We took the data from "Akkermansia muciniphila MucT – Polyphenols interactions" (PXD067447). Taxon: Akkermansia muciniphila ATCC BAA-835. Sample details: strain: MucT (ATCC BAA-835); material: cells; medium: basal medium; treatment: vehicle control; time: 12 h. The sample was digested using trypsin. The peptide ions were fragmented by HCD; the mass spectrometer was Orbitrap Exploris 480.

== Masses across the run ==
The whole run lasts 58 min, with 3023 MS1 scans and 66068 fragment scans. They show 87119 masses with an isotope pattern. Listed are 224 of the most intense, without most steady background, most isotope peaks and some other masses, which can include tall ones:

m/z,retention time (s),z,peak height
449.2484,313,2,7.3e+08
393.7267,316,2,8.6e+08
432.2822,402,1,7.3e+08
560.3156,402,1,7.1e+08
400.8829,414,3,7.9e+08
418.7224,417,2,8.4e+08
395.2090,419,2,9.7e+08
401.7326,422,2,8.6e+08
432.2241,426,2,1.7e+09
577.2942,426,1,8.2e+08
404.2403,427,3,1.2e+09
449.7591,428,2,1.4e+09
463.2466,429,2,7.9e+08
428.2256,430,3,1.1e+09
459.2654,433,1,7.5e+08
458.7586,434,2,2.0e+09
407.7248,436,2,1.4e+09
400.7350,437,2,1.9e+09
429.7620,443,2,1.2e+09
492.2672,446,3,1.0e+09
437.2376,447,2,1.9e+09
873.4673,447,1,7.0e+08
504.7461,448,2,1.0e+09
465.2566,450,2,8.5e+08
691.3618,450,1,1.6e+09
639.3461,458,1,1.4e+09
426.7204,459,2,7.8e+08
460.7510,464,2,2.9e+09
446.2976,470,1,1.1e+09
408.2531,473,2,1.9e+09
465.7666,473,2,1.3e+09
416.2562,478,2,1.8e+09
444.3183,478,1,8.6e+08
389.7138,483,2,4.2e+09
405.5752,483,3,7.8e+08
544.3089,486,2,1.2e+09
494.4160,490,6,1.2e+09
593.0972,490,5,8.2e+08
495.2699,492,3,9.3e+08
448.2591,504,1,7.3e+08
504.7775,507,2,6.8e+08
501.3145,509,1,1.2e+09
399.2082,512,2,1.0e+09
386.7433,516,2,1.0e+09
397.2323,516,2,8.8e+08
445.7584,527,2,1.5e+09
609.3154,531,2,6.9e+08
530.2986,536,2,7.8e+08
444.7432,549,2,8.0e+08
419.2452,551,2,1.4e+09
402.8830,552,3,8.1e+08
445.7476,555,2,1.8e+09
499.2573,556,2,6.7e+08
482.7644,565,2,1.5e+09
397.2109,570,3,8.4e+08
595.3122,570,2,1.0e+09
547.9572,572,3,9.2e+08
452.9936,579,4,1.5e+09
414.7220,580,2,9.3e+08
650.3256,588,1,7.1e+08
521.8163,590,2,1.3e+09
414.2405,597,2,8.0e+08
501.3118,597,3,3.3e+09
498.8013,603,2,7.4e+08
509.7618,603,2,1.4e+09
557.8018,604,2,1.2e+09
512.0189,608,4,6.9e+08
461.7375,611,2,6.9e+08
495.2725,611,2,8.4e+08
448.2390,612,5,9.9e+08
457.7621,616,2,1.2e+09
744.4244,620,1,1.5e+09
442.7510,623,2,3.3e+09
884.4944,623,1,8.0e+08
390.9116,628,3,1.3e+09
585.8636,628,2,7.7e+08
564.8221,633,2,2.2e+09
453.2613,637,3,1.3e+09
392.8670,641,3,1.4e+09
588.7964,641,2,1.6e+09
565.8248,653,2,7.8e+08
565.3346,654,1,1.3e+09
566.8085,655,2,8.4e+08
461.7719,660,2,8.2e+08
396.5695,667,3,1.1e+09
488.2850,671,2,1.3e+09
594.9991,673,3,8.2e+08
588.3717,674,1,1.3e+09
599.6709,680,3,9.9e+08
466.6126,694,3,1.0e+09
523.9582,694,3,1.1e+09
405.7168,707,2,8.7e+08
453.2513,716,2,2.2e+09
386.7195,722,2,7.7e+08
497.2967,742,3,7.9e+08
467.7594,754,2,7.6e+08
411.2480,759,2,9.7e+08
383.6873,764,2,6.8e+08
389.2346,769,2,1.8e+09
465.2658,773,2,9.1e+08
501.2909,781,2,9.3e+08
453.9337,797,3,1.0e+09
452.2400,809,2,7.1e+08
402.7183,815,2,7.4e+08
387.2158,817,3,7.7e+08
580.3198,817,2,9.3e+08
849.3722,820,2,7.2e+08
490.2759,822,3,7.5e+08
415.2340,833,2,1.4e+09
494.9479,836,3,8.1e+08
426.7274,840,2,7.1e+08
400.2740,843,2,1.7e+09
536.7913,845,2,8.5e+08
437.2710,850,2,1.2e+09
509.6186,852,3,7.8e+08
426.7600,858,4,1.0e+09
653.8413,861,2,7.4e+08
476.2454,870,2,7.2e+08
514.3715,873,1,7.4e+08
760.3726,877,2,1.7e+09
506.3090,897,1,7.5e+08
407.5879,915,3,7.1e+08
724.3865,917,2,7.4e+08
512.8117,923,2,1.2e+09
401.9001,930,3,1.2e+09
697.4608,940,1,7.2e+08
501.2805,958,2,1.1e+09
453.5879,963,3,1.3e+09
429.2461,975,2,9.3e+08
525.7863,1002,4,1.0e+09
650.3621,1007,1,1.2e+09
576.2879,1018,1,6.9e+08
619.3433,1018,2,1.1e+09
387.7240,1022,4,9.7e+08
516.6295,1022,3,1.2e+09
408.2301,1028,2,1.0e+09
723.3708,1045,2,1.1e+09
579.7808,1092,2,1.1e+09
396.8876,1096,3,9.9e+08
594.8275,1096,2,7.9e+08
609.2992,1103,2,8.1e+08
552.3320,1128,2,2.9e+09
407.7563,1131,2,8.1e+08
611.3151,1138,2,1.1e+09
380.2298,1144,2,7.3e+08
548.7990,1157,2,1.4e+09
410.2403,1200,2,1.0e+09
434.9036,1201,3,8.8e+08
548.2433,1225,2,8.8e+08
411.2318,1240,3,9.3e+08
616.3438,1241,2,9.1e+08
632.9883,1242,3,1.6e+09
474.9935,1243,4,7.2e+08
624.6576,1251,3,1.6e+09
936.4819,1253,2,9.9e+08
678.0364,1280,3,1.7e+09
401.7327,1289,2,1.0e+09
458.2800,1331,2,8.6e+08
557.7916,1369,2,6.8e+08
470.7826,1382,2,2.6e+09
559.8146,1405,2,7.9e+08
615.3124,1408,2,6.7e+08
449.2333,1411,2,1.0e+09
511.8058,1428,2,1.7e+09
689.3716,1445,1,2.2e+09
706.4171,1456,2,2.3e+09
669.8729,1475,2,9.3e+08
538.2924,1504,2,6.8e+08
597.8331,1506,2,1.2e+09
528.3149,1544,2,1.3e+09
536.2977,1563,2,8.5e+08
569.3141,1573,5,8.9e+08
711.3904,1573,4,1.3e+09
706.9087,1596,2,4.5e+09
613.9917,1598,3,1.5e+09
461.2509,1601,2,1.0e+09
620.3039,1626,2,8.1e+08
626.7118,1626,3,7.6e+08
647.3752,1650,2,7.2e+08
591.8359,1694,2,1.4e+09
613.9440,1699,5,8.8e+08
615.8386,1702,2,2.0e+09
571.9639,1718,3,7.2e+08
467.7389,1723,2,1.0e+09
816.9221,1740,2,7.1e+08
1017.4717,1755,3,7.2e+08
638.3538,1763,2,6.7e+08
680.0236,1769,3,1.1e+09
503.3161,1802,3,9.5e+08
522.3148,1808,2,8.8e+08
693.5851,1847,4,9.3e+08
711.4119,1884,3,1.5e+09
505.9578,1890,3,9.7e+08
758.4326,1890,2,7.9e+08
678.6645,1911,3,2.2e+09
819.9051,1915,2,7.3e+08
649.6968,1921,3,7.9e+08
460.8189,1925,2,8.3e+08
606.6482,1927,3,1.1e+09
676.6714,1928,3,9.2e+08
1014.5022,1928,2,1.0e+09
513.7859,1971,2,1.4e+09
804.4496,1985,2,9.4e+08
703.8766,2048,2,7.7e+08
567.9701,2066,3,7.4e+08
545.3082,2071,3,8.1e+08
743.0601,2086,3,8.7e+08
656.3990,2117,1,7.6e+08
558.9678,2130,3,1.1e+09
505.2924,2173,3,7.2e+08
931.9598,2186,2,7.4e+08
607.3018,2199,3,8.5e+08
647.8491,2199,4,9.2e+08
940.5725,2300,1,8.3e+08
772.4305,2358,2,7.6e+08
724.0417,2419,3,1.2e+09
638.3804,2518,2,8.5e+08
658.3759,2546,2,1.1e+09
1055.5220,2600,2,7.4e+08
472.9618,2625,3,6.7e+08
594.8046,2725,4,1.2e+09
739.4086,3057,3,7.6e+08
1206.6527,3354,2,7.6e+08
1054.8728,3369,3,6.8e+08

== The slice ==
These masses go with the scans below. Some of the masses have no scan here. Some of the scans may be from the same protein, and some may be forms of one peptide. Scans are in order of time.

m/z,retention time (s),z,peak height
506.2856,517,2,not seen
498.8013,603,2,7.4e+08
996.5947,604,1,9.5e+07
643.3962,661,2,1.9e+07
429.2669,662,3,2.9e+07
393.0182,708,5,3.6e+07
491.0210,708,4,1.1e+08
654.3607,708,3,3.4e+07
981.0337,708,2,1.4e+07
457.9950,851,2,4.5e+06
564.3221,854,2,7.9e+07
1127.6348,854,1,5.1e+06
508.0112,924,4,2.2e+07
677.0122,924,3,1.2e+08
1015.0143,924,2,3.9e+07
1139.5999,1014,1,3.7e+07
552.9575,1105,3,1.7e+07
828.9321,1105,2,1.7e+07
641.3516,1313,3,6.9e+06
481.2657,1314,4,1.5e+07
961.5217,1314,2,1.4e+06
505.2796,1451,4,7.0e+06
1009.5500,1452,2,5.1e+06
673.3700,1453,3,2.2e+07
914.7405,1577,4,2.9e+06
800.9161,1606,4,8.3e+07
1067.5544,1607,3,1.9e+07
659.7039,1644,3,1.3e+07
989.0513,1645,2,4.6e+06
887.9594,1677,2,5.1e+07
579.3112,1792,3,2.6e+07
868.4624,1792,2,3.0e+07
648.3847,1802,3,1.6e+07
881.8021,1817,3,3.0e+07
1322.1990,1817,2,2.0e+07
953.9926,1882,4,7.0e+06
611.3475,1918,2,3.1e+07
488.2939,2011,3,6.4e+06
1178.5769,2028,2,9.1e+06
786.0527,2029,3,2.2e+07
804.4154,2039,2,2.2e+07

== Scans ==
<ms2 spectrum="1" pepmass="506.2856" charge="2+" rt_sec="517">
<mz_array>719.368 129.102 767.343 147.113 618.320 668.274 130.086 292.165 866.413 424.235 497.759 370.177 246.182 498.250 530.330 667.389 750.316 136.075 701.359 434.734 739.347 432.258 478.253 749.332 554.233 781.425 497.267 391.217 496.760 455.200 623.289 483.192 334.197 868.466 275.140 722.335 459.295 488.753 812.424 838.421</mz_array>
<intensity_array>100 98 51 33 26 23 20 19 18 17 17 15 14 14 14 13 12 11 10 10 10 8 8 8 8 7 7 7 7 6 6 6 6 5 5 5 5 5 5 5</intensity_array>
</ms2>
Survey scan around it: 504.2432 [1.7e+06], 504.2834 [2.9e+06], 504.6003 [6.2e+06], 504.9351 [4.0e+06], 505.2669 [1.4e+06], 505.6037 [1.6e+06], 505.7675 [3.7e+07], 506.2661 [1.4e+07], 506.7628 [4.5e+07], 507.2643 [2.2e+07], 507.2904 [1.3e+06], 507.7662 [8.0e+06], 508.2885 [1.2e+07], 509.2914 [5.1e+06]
Fragment matches: none
Best candidate: not identified

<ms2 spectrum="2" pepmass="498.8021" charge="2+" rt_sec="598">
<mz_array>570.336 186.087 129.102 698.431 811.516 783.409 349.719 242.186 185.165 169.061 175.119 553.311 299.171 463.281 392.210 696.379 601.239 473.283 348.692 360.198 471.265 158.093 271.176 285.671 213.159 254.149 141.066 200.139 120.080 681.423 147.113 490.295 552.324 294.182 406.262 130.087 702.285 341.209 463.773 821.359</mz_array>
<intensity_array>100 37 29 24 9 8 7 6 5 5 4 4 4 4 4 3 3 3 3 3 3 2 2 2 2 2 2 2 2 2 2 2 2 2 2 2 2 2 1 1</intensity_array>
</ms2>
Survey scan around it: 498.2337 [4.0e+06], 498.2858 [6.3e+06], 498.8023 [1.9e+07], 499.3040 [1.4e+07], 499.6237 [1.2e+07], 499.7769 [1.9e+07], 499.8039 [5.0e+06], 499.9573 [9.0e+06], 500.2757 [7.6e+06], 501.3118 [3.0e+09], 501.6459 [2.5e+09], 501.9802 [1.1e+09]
Fragment matches: 175.119: y1, 360.198: y3, 473.283: y4, 570.336: y5, 285.671: y5(2+), 698.431: y6, 349.719: y6(2+), 811.516: y7, 406.262: y7(2+), 463.281: y8(2+), 186.087: b2, 299.171: b3, 553.311: y5-NH3, 341.209: y6-NH3(2+), 169.061: b2-NH3, 254.149: b5-NH3(2+), 158.093: a2, 271.176: a3, 242.186: IK internal
Best candidate: ANIKPLGQR (0.99)

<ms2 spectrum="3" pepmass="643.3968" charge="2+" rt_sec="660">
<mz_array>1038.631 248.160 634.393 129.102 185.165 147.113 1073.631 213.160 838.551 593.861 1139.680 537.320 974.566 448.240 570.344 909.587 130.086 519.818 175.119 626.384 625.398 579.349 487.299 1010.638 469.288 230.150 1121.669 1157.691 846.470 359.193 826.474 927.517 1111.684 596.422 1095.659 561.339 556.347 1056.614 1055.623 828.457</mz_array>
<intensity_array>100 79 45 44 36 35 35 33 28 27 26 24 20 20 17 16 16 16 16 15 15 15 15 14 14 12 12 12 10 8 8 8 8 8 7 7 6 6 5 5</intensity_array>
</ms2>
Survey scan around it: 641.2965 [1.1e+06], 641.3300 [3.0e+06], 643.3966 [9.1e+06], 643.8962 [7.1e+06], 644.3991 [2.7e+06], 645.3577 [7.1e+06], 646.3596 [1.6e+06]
Fragment matches: 147.113: y1, 248.160: y2, 448.240: y4, 846.470: y7, 974.566: y8, 1073.631: y9, 537.320: y9(2+), 593.861: y10(2+), 213.160: b2, 596.422: b5, 838.551: b7, 909.587: b8, 1038.631: b9, 519.818: b9(2+), 1139.680: b10, 570.344: b10(2+), 129.102: y1-H2O, 130.086: y1-NH3, 230.150: y2-H2O, 359.193: y3-H2O, 828.457: y7-H2O, 1055.623: y9-H2O, 1056.614: y9-NH3, 1121.669: b10-H2O, 561.339: b10-H2O(2+), 185.165: a2, 1010.638: a9, 1111.684: a10, 634.393: precursor-H2O(2+)
Best candidate: VLVKRIEAETK (0.99)

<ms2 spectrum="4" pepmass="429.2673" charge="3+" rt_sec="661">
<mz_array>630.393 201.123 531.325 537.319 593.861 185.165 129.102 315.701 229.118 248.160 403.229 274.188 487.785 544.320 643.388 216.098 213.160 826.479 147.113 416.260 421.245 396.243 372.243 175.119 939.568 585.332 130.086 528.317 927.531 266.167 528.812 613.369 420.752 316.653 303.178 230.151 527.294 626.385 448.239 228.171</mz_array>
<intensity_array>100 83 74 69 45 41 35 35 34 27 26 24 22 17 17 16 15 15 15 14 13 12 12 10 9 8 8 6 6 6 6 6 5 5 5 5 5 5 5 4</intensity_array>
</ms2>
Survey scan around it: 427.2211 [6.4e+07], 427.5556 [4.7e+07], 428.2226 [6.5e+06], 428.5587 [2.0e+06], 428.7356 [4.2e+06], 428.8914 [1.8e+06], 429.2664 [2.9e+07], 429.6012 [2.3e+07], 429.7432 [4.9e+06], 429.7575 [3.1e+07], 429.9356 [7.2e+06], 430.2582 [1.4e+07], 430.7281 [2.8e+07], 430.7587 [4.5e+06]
Same neutral mass as scan 3, in a different charge state and at about the same time. The peaks in common include that scan's b2, y1, y2, y4, y9(2+) and y10(2+).
Fragment matches: 147.113: y1, 248.160: y2, 448.239: y4, 487.785: y8(2+), 537.319: y9(2+), 593.861: y10(2+), 396.243: y10(3+), 213.160: b2, 129.102: y1-H2O, 130.086: y1-NH3, 230.151: y2-H2O, 528.317: y9-H2O(2+), 185.165: a2
Best candidate: VLVKRIEAETK (0.99)
Apparently also in the isolation window: TNVQLAGR, 2+, precursor 429.74. Ions: 175.119: y1, 216.098: b2, 303.178: y3, 416.260: y4, 544.320: y5, 643.388: y6

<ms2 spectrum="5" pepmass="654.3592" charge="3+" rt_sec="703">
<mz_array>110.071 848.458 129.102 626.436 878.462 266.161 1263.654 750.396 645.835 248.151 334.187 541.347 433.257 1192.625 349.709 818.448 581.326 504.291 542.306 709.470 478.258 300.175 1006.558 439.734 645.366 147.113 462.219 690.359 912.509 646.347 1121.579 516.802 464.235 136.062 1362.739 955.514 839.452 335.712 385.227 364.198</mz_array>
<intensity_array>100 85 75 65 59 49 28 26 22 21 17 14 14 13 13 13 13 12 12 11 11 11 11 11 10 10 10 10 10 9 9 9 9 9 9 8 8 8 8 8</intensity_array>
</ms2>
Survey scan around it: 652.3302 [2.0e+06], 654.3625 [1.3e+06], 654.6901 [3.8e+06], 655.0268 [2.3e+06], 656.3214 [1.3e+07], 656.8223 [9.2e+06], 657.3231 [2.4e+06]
Fragment matches: 147.113: y1, 464.235: y4, 878.462: y8, 439.734: y8(2+), 1006.558: y9, 1121.579: y10, 1192.625: y11, 1263.654: y12, 1362.739: y13, 750.396: y14(2+), 848.458: y16(2+), 912.509: y17(2+), 266.161: b2, 300.175: b5(2+), 349.709: b6(2+), 385.227: b7(2+), 955.514: b9, 478.258: b9(2+), 542.306: b10(2+), 129.102: y1-H2O, 839.452: y16-H2O(2+), 248.151: b2-H2O, 581.326: b5-H2O, 334.187: PVH internal, 433.257: PVHV internal, 504.291: PVHVA internal, 110.071: imm(H)
Best candidate: HKPVHVAADKPGFLSTEK (0.99)

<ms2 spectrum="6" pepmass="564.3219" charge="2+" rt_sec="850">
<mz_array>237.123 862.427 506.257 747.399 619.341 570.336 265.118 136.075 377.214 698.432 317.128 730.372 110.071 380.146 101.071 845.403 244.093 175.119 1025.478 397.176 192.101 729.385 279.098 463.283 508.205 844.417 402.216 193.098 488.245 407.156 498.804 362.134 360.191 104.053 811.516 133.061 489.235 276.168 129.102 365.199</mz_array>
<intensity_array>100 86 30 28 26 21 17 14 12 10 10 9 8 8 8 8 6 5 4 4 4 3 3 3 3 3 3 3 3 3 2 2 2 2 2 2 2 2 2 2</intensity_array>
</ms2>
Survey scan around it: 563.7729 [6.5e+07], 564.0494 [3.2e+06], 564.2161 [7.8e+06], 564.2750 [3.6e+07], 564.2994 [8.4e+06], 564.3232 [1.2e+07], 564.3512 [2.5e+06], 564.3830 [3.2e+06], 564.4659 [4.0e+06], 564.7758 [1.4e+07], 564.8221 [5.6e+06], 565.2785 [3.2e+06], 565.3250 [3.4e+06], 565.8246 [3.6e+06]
Compared with scan 2, this peptide measures about 131.04 Da heavier. Shared peaks include that scan's y1, y5, y6, y7 and y8(2+). Shifted by that mass: scan 2's b2 to 317.128 (b3 here).
Fragment matches: 175.119: y1, 570.336: y5, 698.432: y6, 811.516: y7, 463.283: y8(2+), 498.804: y9(2+), 317.128: b3, 101.071: imm(Q), 104.053: imm(M)
Best candidate: MANIKPLGQR (0.90)
Apparently also in the isolation window: TYDQIETTR, 2+, precursor 563.77. Ions: 265.118: b2, 276.168: y2, 377.214: y3, 380.146: b3, 506.257: y4, 508.205: b4, 619.341: y5, 747.399: y6, 862.427: y7

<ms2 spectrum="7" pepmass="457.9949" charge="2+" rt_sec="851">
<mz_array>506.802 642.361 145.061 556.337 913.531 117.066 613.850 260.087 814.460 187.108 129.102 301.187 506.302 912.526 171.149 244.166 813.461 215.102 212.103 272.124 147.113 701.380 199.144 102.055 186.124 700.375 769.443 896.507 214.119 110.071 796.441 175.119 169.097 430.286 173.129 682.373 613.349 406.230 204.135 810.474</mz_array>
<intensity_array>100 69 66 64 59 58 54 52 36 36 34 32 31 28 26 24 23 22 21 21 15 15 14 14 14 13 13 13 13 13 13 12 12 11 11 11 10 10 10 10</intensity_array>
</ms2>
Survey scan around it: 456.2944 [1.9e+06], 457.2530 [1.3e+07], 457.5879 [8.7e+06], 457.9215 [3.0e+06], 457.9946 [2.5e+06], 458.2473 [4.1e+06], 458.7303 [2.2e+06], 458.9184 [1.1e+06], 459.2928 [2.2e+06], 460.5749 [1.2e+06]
Fragment matches: none
Best candidate: no peptide assigned
Some peaks fit a peptide that may have been co-isolated: SGDVVVIRNEGPK, 3+, precursor 457.25. Ions: 145.061: b2, 147.113: y1, 244.166: y2, 260.087: b3, 301.187: y3, 700.375: y6, 813.461: y7, 912.526: y8

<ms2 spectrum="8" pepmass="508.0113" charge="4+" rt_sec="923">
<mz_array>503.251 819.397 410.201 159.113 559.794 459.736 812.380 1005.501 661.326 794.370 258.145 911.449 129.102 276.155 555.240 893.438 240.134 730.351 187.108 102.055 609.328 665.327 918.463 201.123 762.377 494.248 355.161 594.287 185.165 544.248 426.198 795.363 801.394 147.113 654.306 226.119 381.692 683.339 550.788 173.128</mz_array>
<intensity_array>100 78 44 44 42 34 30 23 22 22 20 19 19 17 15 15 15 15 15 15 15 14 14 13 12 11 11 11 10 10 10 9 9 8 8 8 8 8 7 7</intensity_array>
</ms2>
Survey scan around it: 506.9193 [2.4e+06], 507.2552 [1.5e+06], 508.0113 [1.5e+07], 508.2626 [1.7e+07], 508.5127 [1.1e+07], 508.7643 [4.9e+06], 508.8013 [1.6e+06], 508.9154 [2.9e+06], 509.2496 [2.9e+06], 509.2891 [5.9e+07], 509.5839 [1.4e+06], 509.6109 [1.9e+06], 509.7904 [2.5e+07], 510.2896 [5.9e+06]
Fragment matches: 147.113: y1, 276.155: y2, 661.326: y6, 762.377: y7, 381.692: y7(2+), 819.397: y8, 410.201: y8(2+), 918.463: y9, 459.736: y9(2+), 1005.501: y10, 503.251: y10(2+), 559.794: y11(2+), 609.328: y12(2+), 258.145: b2, 683.339: b6, 812.380: b7, 911.449: b8, 129.102: y1-H2O, 494.248: y10-H2O(2+), 550.788: y11-H2O(2+), 240.134: b2-H2O, 594.287: b5-H2O, 665.327: b6-H2O, 794.370: b7-H2O, 893.438: b8-H2O, 102.055: a1, 159.113: SV-CO internal, 173.128: IS-CO internal, 187.108: SV internal, 201.123: IS internal, 226.119: PQ internal, 355.161: PQE internal, 426.198: PQEA internal, 555.240: PQEAE internal, 654.306: PQEAEV internal
Best candidate: EKPQEAEVISVGTGGRDEK (0.99)

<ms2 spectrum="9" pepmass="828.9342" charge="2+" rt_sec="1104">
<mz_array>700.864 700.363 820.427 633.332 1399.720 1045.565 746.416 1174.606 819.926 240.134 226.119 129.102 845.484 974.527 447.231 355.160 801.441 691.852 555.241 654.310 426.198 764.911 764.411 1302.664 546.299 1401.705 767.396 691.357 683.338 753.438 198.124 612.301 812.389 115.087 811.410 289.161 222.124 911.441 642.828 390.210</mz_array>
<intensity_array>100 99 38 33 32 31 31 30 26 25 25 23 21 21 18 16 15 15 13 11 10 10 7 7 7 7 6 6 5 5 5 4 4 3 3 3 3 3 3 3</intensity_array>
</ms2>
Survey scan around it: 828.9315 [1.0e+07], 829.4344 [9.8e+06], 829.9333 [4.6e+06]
Compared with scan 8, the neutral mass is about 372.16 Da lighter. Recurring here: scan 8's b6 and b8. Moved by the same mass: scan 8's y6 to 289.161 (y3 here), y7 to 390.210 (y4 here), y8 to 447.231 (y5 here), y9 to 546.299 (y6 here), y10 to 633.332 (y7 here).
Fragment matches: 289.161: y3, 390.210: y4, 447.231: y5, 546.299: y6, 633.332: y7, 746.416: y8, 845.484: y9, 974.527: y10, 1045.565: y11, 1174.606: y12, 1302.664: y13, 1399.720: y14, 700.363: y14(2+), 764.411: y15(2+), 612.301: b5, 683.338: b6, 911.441: b8, 642.828: y13-H2O(2+), 691.357: y14-H2O(2+), 691.852: y14-NH3(2+), 240.134: b2-H2O, 819.926: precursor-H2O(2+), 198.124: PQ-CO internal, 226.119: PQ internal, 355.160: PQE internal, 426.198: PQEA internal, 555.241: PQEAE internal, 654.310: PQEAEV internal, 700.864: y14(2+)+i, 764.911: y15(2+)+i, 820.427: precursor-H2O(2+)+i
Best candidate: EKPQEAEVISVGTGGR (0.99)

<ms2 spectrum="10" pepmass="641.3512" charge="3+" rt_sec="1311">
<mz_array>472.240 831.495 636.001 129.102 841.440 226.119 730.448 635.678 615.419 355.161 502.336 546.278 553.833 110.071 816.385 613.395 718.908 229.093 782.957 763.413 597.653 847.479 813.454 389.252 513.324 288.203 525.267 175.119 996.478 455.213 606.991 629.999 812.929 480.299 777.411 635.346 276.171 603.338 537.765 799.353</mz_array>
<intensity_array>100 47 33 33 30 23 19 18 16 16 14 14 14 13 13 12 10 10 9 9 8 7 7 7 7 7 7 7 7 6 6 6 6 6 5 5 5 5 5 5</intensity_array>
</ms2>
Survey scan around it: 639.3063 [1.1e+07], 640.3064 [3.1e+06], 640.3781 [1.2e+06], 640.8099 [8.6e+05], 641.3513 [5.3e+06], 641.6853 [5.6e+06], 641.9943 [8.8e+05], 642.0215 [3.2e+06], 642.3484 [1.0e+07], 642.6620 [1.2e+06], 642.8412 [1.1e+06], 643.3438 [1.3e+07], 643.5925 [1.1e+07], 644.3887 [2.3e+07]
Fragment matches: 175.119: y1, 288.203: y2, 389.252: y3, 502.336: y4, 615.419: y5, 730.448: y6, 831.495: y7, 480.299: y8(2+), 553.833: y9(2+), 718.908: y12(2+), 782.957: y13(2+), 847.479: y14(2+), 603.338: y15(3+), 229.093: b2, 816.385: b7, 546.278: b9(2+), 799.353: b7-NH3, 537.765: b9-NH3(2+), 635.346: precursor-H2O(3+), 635.678: precursor-NH3(3+), 276.171: FK internal
Best candidate: NNEKSKDFKTDILTIR (0.99)

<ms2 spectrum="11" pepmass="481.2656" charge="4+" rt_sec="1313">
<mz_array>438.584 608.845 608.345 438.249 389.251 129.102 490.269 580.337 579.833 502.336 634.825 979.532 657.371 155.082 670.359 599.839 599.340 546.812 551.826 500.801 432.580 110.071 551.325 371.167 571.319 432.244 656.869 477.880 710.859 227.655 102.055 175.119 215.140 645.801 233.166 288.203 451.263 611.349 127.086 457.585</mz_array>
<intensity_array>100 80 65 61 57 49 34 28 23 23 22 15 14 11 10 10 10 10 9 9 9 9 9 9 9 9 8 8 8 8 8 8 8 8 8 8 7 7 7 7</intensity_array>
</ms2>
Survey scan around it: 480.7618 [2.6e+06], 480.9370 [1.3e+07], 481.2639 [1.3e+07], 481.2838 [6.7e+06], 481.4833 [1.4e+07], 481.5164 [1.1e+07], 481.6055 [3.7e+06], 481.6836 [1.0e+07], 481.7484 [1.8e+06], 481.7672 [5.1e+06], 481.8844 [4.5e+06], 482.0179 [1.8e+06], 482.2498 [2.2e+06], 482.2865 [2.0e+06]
The same neutral mass as scan 10, in a different charge state and at about the same time. The peaks in common include that scan's y1, y2, y3 and y4.
Fragment matches: 175.119: y1, 288.203: y2, 389.251: y3, 502.336: y4, 611.349: y10(2+), 710.859: b12(2+), 645.801: b11-NH3(2+), 102.055: imm(E)
Best candidate: NNEKSKDFKTDILTIR (0.90)

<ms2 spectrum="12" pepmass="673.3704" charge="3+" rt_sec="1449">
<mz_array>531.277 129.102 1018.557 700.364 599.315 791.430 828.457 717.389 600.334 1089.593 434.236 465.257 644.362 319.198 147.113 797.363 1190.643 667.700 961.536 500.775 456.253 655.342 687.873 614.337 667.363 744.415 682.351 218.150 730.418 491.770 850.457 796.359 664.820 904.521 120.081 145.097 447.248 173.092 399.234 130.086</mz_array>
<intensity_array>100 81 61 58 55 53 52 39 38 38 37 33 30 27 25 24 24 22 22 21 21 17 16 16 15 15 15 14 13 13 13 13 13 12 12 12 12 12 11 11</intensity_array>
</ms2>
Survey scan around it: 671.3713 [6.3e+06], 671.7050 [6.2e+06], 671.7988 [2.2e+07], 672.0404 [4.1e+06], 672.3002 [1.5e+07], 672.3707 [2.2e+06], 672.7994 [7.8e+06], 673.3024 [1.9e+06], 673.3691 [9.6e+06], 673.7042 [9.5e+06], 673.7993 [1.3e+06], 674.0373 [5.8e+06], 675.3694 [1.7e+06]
Fragment matches: 147.113: y1, 218.150: y2, 319.198: y3, 531.277: y5, 644.362: y6, 791.430: y7, 904.521: y8, 961.536: y9, 1018.557: y10, 1089.593: y11, 1190.643: y12, 399.234: b3, 599.315: b5, 700.364: b6, 828.457: b7, 465.257: b8(2+), 500.775: b9(2+), 614.337: b12(2+), 687.873: b13(2+), 744.415: b14(2+), 850.457: b16(2+), 129.102: y1-H2O, 130.086: y1-NH3, 682.351: b6-H2O, 456.253: b8-H2O(2+), 491.770: b9-H2O(2+), 667.363: precursor-H2O(3+), 667.700: precursor-NH3(3+), 145.097: TA-CO internal, 173.092: TA internal, 120.081: imm(F)
Best candidate: RIEAETKTAGGLFLPDTAK (0.99)

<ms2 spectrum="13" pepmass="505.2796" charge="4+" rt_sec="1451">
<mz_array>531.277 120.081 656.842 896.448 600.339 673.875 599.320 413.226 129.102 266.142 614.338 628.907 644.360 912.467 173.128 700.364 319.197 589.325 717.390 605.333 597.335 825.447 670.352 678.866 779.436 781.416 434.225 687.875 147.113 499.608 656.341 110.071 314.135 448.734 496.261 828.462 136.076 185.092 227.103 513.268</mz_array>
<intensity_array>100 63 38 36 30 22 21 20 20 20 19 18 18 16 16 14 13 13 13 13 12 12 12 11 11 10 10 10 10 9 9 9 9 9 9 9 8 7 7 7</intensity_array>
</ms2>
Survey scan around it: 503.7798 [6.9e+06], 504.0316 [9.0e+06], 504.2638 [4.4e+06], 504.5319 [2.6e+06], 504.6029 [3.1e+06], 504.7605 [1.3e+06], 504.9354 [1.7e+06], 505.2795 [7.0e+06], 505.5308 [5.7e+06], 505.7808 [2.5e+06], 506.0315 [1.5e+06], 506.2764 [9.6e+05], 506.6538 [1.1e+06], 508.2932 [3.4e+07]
The same neutral mass as scan 12, in a different charge state and at about the same time. Recurring here: scan 12's b6, b7, b12(2+), b13(2+), y1, y3, y5 and y6.
Fragment matches: 147.113: y1, 319.197: y3, 434.225: y4, 531.277: y5, 266.142: y5(2+), 644.360: y6, 599.320: b5, 700.364: b6, 828.462: b7, 614.338: b12(2+), 687.875: b13(2+), 129.102: y1-H2O, 513.268: y5-H2O, 605.333: b12-H2O(2+), 678.866: b13-H2O(2+), 314.135: PDT internal, 120.081: imm(F)
Best candidate: RIEAETKTAGGLFLPDTAK (0.99)

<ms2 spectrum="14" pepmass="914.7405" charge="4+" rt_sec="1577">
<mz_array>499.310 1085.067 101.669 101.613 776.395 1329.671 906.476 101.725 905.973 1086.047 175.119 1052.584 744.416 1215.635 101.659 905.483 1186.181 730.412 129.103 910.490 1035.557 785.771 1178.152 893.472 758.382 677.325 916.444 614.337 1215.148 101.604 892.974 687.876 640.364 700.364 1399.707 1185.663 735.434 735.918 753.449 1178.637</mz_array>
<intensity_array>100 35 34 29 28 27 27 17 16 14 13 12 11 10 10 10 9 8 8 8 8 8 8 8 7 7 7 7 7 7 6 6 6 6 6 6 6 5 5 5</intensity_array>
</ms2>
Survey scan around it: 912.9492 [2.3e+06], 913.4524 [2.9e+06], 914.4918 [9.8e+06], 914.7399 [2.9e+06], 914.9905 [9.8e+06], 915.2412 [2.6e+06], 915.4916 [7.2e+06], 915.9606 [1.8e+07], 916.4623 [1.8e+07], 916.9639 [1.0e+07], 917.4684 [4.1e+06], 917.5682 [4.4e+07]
Relative to scan 12, the neutral mass is about 1637.84 Da heavier. The peaks in common include scan 12's b6, b12(2+), b13(2+) and b14(2+).
Fragment matches: 175.119: y1, 1399.707: y14, 892.974: y17(2+), 1085.067: y21(2+), 1215.148: y23(2+), 700.364: b6, 614.337: b12(2+), 687.876: b13(2+), 744.416: b14(2+), 910.490: precursor-NH3(4+), 893.472: y17(2+)+i
Best candidate: RIEAETKTAGGLFLPDTAKEKPQEAEVISVGTGGR (0.60)

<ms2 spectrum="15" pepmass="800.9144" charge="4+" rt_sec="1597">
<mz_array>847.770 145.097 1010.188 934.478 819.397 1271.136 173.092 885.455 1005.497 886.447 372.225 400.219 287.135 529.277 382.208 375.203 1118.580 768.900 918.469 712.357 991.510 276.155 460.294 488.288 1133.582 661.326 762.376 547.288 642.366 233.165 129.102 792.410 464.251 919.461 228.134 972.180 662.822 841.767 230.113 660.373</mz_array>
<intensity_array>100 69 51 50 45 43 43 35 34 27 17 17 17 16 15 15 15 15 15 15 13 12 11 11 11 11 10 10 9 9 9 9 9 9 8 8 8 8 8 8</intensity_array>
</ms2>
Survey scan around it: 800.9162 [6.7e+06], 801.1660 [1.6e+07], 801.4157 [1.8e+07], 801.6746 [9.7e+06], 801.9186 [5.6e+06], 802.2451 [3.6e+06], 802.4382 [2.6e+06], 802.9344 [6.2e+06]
Relative to scan 8, the neutral mass is about 1171.61 Da heavier. Recurring here: that scan's y2, y6, y7, y8, y9 and y10.
Fragment matches: 276.155: y2, 661.326: y6, 762.376: y7, 819.397: y8, 918.469: y9, 1005.497: y10, 1118.580: y11, 886.447: y17(2+), 1271.136: y24(2+), 847.770: y24(3+), 934.478: y26(3+), 972.180: y27(3+), 1010.188: y29(3+), 173.092: b2, 230.113: b3, 287.135: b4, 400.219: b5, 547.288: b6, 660.373: b7, 885.455: b27(3+), 129.102: y1-H2O, 382.208: b5-H2O, 529.277: b6-H2O, 642.366: b7-H2O, 1133.582: b22-NH3(2+), 145.097: a2, 372.225: a5, 228.134: GGL internal, 375.203: GGLF internal
Best candidate: TAGGLFLPDTAKEKPQEAEVISVGTGGRDEK (0.99)

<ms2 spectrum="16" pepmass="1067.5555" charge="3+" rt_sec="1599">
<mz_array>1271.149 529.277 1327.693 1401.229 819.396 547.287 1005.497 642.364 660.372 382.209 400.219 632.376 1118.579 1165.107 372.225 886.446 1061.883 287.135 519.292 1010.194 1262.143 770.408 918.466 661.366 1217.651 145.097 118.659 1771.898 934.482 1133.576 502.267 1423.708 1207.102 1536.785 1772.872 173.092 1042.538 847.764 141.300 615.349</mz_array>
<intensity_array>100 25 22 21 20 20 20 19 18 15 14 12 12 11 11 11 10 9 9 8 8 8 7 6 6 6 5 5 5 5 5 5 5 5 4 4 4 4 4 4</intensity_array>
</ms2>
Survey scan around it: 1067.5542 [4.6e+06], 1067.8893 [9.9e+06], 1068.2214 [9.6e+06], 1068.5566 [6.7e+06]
Same neutral mass as scan 15, at another charge and at about the same time. The peaks in common include scan 15's b7, y8, y9, y10, y11, y17(2+), y24(2+) and y29(3+).
Fragment matches: 819.396: y8, 918.466: y9, 1005.497: y10, 1118.579: y11, 1217.651: y12, 1771.898: y17, 886.446: y17(2+), 1165.107: y22(2+), 1271.149: y24(2+), 1401.229: y26(2+), 1010.194: y29(3+), 173.092: b2, 287.135: b4, 400.219: b5, 547.287: b6, 660.372: b7, 1327.693: b27(2+), 382.209: b5-H2O, 529.277: b6-H2O, 642.364: b7-H2O, 1133.576: b22-NH3(2+), 1262.143: b25-NH3(2+), 145.097: a2, 372.225: a5, 519.292: a6, 632.376: a7, 1061.883: precursor-NH3(3+)
Best candidate: TAGGLFLPDTAKEKPQEAEVISVGTGGRDEK (0.90)

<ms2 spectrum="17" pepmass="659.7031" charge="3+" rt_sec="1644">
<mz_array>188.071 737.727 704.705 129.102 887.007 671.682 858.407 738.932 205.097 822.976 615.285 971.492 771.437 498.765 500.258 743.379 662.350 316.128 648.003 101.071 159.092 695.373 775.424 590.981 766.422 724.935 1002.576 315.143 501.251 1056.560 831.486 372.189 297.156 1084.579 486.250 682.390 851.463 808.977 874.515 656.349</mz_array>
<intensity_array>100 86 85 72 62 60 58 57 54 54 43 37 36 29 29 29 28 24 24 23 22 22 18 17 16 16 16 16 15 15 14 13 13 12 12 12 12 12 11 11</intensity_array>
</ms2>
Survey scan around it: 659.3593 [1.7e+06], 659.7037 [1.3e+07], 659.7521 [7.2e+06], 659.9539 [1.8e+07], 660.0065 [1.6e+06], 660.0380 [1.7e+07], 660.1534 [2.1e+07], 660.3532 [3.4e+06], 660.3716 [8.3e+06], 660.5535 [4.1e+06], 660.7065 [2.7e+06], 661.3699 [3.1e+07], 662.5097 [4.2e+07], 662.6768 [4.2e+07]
Fragment matches: 205.097: y1, 501.251: y4, 743.379: y6, 771.437: b8, 682.390: b13(2+), 738.932: b14(2+), 822.976: b16(2+), 887.007: b17(2+), 316.128: y2-NH3, 851.463: b9-NH3, 297.156: PAQ internal, 101.071: imm(Q), 159.092: imm(W)
Best candidate: LKKADSGAPPLRELPAQW (0.90)

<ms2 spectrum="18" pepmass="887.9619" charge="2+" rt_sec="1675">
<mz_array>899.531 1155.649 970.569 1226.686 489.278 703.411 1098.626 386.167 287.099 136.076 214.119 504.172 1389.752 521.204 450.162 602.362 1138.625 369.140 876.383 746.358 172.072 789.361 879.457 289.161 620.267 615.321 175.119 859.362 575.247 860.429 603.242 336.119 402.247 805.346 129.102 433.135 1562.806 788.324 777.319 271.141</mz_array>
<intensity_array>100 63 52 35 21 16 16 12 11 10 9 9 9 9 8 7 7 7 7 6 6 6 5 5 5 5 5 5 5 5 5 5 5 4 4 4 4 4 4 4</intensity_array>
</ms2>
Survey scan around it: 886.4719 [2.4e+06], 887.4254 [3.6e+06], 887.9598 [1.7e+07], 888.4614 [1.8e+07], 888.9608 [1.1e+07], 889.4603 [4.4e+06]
Fragment matches: 175.119: y1, 289.161: y2, 402.247: y3, 489.278: y4, 602.362: y5, 703.411: y6, 899.531: y8, 970.569: y9, 1098.626: y10, 1155.649: y11, 1226.686: y12, 1389.752: y13, 214.119: b2, 271.141: b3, 386.167: b4, 620.267: b6, 805.346: b8, 876.383: b9, 1138.625: y11-NH3, 369.140: b4-NH3, 603.242: b6-NH3, 788.324: b8-NH3, 859.362: b9-NH3, 172.072: NG internal, 287.099: NGD internal, 336.119: GDY internal, 450.162: NGDY internal, 136.076: imm(Y)
Best candidate: VNGDYAGQAPVTLSLNR (0.99)

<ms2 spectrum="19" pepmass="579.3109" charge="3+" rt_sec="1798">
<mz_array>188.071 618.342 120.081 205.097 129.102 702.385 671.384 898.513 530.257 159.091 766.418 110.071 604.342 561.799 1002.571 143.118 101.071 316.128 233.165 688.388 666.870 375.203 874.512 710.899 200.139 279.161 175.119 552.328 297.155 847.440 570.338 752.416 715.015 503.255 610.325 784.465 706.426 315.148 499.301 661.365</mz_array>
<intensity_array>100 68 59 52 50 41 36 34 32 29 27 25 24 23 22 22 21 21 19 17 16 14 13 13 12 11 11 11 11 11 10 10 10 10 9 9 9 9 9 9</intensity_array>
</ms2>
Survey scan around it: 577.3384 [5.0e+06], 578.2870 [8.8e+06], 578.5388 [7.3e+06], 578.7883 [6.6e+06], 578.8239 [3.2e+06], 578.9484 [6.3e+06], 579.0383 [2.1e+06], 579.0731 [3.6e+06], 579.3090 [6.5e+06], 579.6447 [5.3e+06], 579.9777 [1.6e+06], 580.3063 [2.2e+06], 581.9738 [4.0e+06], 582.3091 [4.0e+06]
Compared with scan 17, this peptide measures about 241.18 Da lighter. Shared peaks include that scan's y1. Moved by the same mass, divided by the ion's charge: scan 17's b8 to 530.257 (b6 here), b13(2+) to 561.799 (b11(2+) here), b14(2+) to 618.342 (b12(2+) here), b16(2+) to 702.385 (b14(2+) here), b17(2+) to 766.418 (b15(2+) here).
Fragment matches: 205.097: y1, 200.139: b2, 530.257: b6, 561.799: b11(2+), 618.342: b12(2+), 666.870: b13(2+), 702.385: b14(2+), 766.418: b15(2+), 316.128: y2-NH3, 297.155: b3-H2O, 706.426: PPLREL internal, 101.071: imm(Q), 159.091: imm(W)
Best candidate: KADSGAPPLRELPAQW (0.90)

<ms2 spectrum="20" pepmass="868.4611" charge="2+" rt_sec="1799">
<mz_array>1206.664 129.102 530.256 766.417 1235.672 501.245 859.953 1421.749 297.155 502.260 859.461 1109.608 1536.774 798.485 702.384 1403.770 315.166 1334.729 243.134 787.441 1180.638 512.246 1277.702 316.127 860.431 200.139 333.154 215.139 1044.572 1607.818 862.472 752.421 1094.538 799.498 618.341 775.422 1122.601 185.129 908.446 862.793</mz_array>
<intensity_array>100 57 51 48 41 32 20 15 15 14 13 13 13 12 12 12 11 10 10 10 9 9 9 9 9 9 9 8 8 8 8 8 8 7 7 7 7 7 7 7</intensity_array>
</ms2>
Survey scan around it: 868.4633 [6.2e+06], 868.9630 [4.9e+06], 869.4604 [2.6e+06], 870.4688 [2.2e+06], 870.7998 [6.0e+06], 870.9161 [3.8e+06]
The same neutral mass as scan 19, in a different charge state and at about the same time. Shared peaks include that scan's b2, b6, b12(2+), b14(2+) and b15(2+).
Fragment matches: 333.154: y2, 501.245: y4, 1109.608: y9, 1206.664: y10, 1277.702: y11, 1334.729: y12, 1421.749: y13, 1536.774: y14, 1607.818: y15, 200.139: b2, 315.166: b3, 530.256: b6, 1122.601: b11, 1235.672: b12, 618.341: b12(2+), 1403.770: b14, 702.384: b14(2+), 766.417: b15(2+), 316.127: y2-NH3, 297.155: b3-H2O, 512.246: b6-H2O, 502.260: a6, 859.461: precursor-H2O(2+), 859.953: precursor-NH3(2+), 215.139: EL-CO internal, 243.134: EL internal
Best candidate: KADSGAPPLRELPAQW (0.99)

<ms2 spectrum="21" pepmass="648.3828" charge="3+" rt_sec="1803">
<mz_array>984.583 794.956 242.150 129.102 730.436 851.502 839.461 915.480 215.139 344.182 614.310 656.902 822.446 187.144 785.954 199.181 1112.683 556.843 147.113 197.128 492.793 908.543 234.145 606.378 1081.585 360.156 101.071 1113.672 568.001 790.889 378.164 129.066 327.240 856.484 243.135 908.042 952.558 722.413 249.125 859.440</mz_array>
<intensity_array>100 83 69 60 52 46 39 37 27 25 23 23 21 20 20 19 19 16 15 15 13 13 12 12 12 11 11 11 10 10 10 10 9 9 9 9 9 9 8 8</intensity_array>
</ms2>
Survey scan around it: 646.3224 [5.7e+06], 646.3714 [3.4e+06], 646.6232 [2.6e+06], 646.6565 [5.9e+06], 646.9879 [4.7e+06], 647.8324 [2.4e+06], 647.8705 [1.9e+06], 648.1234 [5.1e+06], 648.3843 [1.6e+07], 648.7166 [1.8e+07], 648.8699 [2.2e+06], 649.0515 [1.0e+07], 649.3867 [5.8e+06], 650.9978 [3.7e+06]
Fragment matches: 147.113: y1, 234.145: y2, 984.583: y9, 492.793: y9(2+), 1112.683: y10, 556.843: y10(2+), 606.378: y11(2+), 656.902: y12(2+), 730.436: y13(2+), 794.956: y14(2+), 851.502: y15(2+), 568.001: y15(3+), 908.042: y16(2+), 129.066: b2, 242.150: b3, 129.102: y1-H2O, 785.954: y14-H2O(2+), 101.071: a2, 215.139: IE-CO internal, 243.135: IE internal, 249.125: FT internal, 360.156: EFT-H2O internal, 378.164: EFT internal, 908.543: y16(2+)+i
Best candidate: GALIEFTVKPGDRVLISK (0.99)

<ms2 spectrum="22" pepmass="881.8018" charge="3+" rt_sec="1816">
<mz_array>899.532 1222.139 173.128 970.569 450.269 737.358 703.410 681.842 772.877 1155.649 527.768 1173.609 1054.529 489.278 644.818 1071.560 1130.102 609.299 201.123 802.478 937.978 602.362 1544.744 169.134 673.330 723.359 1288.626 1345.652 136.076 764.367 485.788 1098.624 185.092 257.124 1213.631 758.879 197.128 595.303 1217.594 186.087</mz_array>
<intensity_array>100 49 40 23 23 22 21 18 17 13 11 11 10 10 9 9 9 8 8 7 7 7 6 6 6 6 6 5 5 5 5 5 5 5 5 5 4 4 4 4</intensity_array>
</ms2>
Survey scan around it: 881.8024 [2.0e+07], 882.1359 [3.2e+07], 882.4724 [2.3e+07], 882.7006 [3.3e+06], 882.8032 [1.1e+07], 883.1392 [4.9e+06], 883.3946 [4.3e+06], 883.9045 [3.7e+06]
Relative to scan 18, the neutral mass is about 868.47 Da heavier. The peaks in common include that scan's y4, y5, y6, y8, y9, y10 and y11.
Fragment matches: 489.278: y4, 602.362: y5, 703.410: y6, 802.478: y7, 899.532: y8, 450.269: y8(2+), 970.569: y9, 485.788: y9(2+), 1098.624: y10, 1155.649: y11, 1130.102: y22(2+), 1173.609: y23(2+), 1222.139: y24(2+), 201.123: b2, 1213.631: y24-NH3(2+), 173.128: a2, 169.134: PV-CO internal, 185.092: PS internal, 186.087: GQ internal, 197.128: PV internal, 257.124: AGQ internal, 136.076: imm(Y)
Best candidate: SIPSGASLRVNGDYAGQAPVTLSLNR (0.90)

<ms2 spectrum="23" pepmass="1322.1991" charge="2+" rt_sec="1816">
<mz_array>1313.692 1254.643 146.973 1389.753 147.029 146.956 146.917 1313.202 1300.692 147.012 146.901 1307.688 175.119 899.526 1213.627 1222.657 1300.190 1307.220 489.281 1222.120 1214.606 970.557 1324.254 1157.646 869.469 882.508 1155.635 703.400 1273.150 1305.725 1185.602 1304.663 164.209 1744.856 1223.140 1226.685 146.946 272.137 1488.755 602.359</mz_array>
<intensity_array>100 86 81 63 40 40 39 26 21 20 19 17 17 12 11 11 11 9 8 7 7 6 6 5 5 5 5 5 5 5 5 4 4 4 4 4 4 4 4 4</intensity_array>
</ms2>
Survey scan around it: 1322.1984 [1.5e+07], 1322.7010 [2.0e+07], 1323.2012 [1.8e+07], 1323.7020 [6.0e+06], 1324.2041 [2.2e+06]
The same neutral mass as scan 22, in a different charge state and at about the same time. The peaks in common include that scan's y4, y5, y6, y8, y9, y11 and y24(2+).
Fragment matches: 175.119: y1, 489.281: y4, 602.359: y5, 703.400: y6, 899.526: y8, 970.557: y9, 1155.635: y11, 1226.685: y12, 1389.753: y13, 1222.120: y24(2+), 869.469: b9, 1254.643: b13, 1488.755: b15, 1744.856: b18, 272.137: y2-NH3, 882.508: y8-NH3, 1213.627: y24-NH3(2+), 1313.202: precursor-H2O(2+), 1313.692: precursor-NH3(2+)
Best candidate: SIPSGASLRVNGDYAGQAPVTLSLNR (0.90)

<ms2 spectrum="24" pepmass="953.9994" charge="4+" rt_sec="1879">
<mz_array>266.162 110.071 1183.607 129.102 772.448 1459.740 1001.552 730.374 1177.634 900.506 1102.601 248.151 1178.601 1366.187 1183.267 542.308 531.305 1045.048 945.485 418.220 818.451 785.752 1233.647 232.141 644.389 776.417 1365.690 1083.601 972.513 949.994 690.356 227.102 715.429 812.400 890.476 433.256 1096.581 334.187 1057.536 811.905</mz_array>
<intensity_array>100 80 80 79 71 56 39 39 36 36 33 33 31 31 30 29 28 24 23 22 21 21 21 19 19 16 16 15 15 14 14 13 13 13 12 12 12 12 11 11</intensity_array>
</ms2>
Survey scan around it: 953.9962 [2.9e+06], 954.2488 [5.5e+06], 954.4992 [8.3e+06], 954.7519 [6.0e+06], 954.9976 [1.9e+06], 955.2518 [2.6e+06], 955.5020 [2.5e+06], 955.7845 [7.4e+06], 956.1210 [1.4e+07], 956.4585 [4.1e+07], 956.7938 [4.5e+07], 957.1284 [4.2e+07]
Against scan 5, this peptide measures about 1851.91 Da heavier. Recurring here: scan 5's b2 and b10(2+). Moved by the same mass, divided by the ion's charge: scan 5's y8(2+) to 1365.690 (y24(2+) here).
Fragment matches: 232.141: y2, 418.220: y3, 531.305: y4, 644.389: y5, 715.429: y6, 772.448: y7, 900.506: y8, 1001.552: y9, 1102.601: y10, 1233.647: y11, 1459.740: y13, 730.374: y13(2+), 811.905: y14(2+), 1365.690: y24(2+), 1183.267: y32(3+), 266.162: b2, 1083.601: b10, 542.308: b10(2+), 248.151: b2-H2O, 227.102: PE internal, 334.187: PVH internal, 433.256: PVHV internal, 110.071: imm(H), 812.400: y14(2+)+i, 1183.607: y32(3+)+i, 1366.187: y24(2+)+i
Best candidate: HKPVHVAADKPGFLSTEKTFYPEMTTQGAILWGR (0.90)

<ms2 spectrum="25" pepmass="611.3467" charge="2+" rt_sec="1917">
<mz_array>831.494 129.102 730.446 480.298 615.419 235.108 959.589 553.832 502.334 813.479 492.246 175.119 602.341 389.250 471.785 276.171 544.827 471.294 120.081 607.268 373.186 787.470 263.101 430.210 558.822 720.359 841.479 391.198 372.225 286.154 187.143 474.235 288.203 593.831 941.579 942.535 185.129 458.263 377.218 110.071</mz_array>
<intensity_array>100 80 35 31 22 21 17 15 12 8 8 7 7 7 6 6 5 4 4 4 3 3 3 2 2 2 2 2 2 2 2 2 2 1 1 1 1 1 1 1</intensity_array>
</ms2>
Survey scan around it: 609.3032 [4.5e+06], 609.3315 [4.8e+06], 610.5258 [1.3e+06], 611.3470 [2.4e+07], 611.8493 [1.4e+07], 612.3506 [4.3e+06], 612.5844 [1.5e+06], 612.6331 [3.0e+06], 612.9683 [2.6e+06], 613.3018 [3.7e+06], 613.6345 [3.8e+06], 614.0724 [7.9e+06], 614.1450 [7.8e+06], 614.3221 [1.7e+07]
Against scan 10, this peptide measures about 700.35 Da lighter. Shared peaks include that scan's y2, y3, y4, y5, y6, y7, y8(2+) and y9(2+).
Fragment matches: 175.119: y1, 288.203: y2, 389.250: y3, 502.334: y4, 615.419: y5, 730.446: y6, 831.494: y7, 959.589: y8, 480.298: y8(2+), 553.832: y9(2+), 263.101: b2, 391.198: b3, 492.246: b4, 607.268: b5, 720.359: b6, 372.225: y3-NH3, 813.479: y7-H2O, 941.579: y8-H2O, 471.294: y8-H2O(2+), 471.785: y8-NH3(2+), 544.827: y9-H2O(2+), 373.186: b3-H2O, 474.235: b4-H2O, 235.108: a2, 602.341: precursor-H2O(2+), 276.171: FK internal, 377.218: FKT internal, 458.263: KTDI internal, 120.081: imm(F)
Best candidate: DFKTDILTIR (0.99)

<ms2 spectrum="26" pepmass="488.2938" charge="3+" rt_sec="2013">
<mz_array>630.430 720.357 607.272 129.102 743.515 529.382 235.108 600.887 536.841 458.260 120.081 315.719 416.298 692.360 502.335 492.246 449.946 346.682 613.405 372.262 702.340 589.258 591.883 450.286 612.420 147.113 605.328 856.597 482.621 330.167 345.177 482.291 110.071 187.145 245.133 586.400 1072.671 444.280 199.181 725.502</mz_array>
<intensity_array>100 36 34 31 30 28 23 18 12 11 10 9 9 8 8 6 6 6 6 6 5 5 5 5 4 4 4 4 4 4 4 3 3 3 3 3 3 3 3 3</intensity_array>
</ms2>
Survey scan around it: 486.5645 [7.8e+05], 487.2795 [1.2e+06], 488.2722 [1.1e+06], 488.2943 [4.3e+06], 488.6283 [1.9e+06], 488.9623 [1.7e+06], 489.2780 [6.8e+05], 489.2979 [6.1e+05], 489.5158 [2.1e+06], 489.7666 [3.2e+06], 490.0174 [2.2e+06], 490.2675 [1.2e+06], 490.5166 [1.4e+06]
Against scan 25, this peptide measures about 241.18 Da heavier. Shared peaks include that scan's b4, b5 and b6. Shifted by that mass: scan 25's y1 to 416.298 (y3 here), y2 to 529.382 (y4 here), y3 to 630.430 (y5 here), y4 to 743.515 (y6 here), y5 to 856.597 (y7 here).
Fragment matches: 147.113: y1, 416.298: y3, 529.382: y4, 630.430: y5, 315.719: y5(2+), 743.515: y6, 372.262: y6(2+), 856.597: y7, 1072.671: y9, 536.841: y9(2+), 600.887: y10(2+), 492.246: b4, 607.272: b5, 720.357: b6, 129.102: y1-H2O, 612.420: y5-H2O, 613.405: y5-NH3, 725.502: y6-H2O, 591.883: y10-H2O(2+), 589.258: b5-H2O, 702.340: b6-H2O, 235.108: a2, 692.360: a6, 482.291: precursor-H2O(3+), 482.621: precursor-NH3(3+), 330.167: TDI internal, 345.177: KTD internal, 458.260: KTDI internal, 120.081: imm(F)
Best candidate: DFKTDILTIRLK (0.99)

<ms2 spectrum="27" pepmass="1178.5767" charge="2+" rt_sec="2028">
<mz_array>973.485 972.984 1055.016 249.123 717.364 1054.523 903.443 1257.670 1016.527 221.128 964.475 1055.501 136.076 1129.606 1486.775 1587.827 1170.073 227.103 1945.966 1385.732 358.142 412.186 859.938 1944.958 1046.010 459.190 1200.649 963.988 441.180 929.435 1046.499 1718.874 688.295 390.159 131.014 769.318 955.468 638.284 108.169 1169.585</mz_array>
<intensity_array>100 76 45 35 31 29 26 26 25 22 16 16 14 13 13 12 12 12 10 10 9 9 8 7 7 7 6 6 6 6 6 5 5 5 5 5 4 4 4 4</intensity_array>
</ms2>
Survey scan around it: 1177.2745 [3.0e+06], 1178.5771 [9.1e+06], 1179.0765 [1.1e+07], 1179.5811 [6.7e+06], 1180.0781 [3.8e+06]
Fragment matches: 717.364: y6, 903.443: y7, 1016.527: y8, 1129.606: y9, 1200.649: y10, 1257.670: y11, 1385.732: y12, 1486.775: y13, 1587.827: y14, 1718.874: y15, 859.938: y15(2+), 1944.958: y17, 972.984: y17(2+), 1054.523: y18(2+), 249.123: b2, 412.186: b3, 638.284: b5, 769.318: b6, 964.475: y17-NH3(2+), 1046.010: y18-NH3(2+), 221.128: a2, 227.103: PE internal, 358.142: PEM internal, 459.190: PEMT internal, 688.295: PEMTTQ internal, 136.076: imm(Y), 973.485: y17(2+)+i, 1055.016: y18(2+)+i, 1945.966: y17+i
Best candidate: TFYPEMTTQGAILWGRNNEK (0.99)

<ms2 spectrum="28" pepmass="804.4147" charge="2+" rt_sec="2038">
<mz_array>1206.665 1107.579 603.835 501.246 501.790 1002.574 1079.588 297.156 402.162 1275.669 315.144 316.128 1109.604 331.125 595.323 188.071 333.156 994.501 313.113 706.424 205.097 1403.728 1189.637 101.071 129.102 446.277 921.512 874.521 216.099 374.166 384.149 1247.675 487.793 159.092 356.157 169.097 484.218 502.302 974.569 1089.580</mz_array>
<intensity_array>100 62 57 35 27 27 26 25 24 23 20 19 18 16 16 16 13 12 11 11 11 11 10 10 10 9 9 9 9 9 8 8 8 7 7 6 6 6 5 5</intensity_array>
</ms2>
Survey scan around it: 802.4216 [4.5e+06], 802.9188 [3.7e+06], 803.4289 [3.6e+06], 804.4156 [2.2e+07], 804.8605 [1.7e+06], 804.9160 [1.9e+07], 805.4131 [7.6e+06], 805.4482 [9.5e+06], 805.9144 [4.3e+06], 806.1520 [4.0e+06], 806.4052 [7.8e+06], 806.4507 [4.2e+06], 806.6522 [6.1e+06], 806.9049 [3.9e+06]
Compared with scan 20, the neutral mass is about 128.09 Da lighter. Recurring here: that scan's y2, y4, y9 and y10. Shifted by that mass: scan 20's b6 to 402.162 (b5 here), b11 to 994.501 (b10 here), b12 to 1107.579 (b11 here), b14 to 1275.669 (b13 here).
Fragment matches: 205.097: y1, 333.156: y2, 501.246: y4, 1109.604: y9, 1206.665: y10, 603.835: y10(2+), 331.125: b4, 402.162: b5, 994.501: b10, 1107.579: b11, 1275.669: b13, 1403.728: b14, 315.144: y2-H2O, 316.128: y2-NH3, 484.218: y4-NH3, 1189.637: y10-NH3, 595.323: y10-NH3(2+), 313.113: b4-H2O, 384.149: b5-H2O, 374.166: a5, 1079.588: a11, 1247.675: a13, 169.097: AP internal, 216.099: SGA internal, 297.156: PAQ internal, 706.424: PPLREL internal, 101.071: imm(Q), 159.092: imm(W)
Best candidate: ADSGAPPLRELPAQW (0.99)

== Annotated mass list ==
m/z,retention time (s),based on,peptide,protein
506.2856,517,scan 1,unknown,-
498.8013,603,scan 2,ANIKPLGQR,groES
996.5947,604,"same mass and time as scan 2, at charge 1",ANIKPLGQR,groES
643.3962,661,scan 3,VLVKRIEAETK,groES
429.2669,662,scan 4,VLVKRIEAETK,groES
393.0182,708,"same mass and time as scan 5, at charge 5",HKPVHVAADKPGFLSTEK,PEGA domain-containing protein (B2UML4)
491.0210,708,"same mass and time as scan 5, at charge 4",HKPVHVAADKPGFLSTEK,PEGA domain-containing protein (B2UML4)
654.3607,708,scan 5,HKPVHVAADKPGFLSTEK,PEGA domain-containing protein (B2UML4)
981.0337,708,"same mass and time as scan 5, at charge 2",HKPVHVAADKPGFLSTEK,PEGA domain-containing protein (B2UML4)
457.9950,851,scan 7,unknown,-
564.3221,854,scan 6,MANIKPLGQR,groES
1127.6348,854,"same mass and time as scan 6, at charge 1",MANIKPLGQR,groES
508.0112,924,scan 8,EKPQEAEVISVGTGGRDEK,groES
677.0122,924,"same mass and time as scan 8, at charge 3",EKPQEAEVISVGTGGRDEK,groES
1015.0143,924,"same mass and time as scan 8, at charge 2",EKPQEAEVISVGTGGRDEK,groES
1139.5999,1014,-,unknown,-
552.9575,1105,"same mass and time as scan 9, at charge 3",EKPQEAEVISVGTGGR,groES
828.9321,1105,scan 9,EKPQEAEVISVGTGGR,groES
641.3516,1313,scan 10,NNEKSKDFKTDILTIR,PEGA domain-containing protein (B2UML4)
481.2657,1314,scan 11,NNEKSKDFKTDILTIR,PEGA domain-containing protein (B2UML4)
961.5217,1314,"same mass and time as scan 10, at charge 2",NNEKSKDFKTDILTIR,PEGA domain-containing protein (B2UML4)
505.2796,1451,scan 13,RIEAETKTAGGLFLPDTAK,groES
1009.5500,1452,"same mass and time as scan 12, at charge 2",RIEAETKTAGGLFLPDTAK,groES
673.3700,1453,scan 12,RIEAETKTAGGLFLPDTAK,groES
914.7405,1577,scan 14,RIEAETKTAGGLFLPDTAKEKPQEAEVISVGTGGR (uncertain),"groES, if the peptide is right"
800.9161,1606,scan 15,TAGGLFLPDTAKEKPQEAEVISVGTGGRDEK,groES
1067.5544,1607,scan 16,TAGGLFLPDTAKEKPQEAEVISVGTGGRDEK,groES
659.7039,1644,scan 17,LKKADSGAPPLRELPAQW,PEGA domain-containing protein (B2UML4)
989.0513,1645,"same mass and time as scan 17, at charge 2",LKKADSGAPPLRELPAQW,PEGA domain-containing protein (B2UML4)
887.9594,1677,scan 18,VNGDYAGQAPVTLSLNR,PEGA domain-containing protein (B2UML4)
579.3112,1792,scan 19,KADSGAPPLRELPAQW,PEGA domain-containing protein (B2UML4)
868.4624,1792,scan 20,KADSGAPPLRELPAQW,PEGA domain-containing protein (B2UML4)
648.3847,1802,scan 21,GALIEFTVKPGDRVLISK,groES
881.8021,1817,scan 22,SIPSGASLRVNGDYAGQAPVTLSLNR,PEGA domain-containing protein (B2UML4)
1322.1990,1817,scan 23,SIPSGASLRVNGDYAGQAPVTLSLNR,PEGA domain-containing protein (B2UML4)
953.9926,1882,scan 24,HKPVHVAADKPGFLSTEKTFYPEMTTQGAILWGR,PEGA domain-containing protein (B2UML4)
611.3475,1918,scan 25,DFKTDILTIR,PEGA domain-containing protein (B2UML4)
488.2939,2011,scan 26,DFKTDILTIRLK,PEGA domain-containing protein (B2UML4)
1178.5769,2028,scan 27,TFYPEMTTQGAILWGRNNEK,PEGA domain-containing protein (B2UML4)
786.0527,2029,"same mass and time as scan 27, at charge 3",TFYPEMTTQGAILWGRNNEK,PEGA domain-containing protein (B2UML4)
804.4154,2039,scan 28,ADSGAPPLRELPAQW,PEGA domain-containing protein (B2UML4)

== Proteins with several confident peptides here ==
- Scans 2, 3, 4, 6, 8, 9, 12, 13, 15, 16 and 21: 8 peptides of Co-chaperonin GroES (groES, B2UKV7). These scans cover residues 1-70 of its 96 residues. Scan 14 may belong here too.
- Scans 5, 10, 11, 17, 18, 19, 20, 22, 23, 24, 25, 26, 27 and 28: 11 peptides of PEGA domain-containing protein (Amuc_1752, B2UML4). These scans cover residues 33-126 of its 126 residues.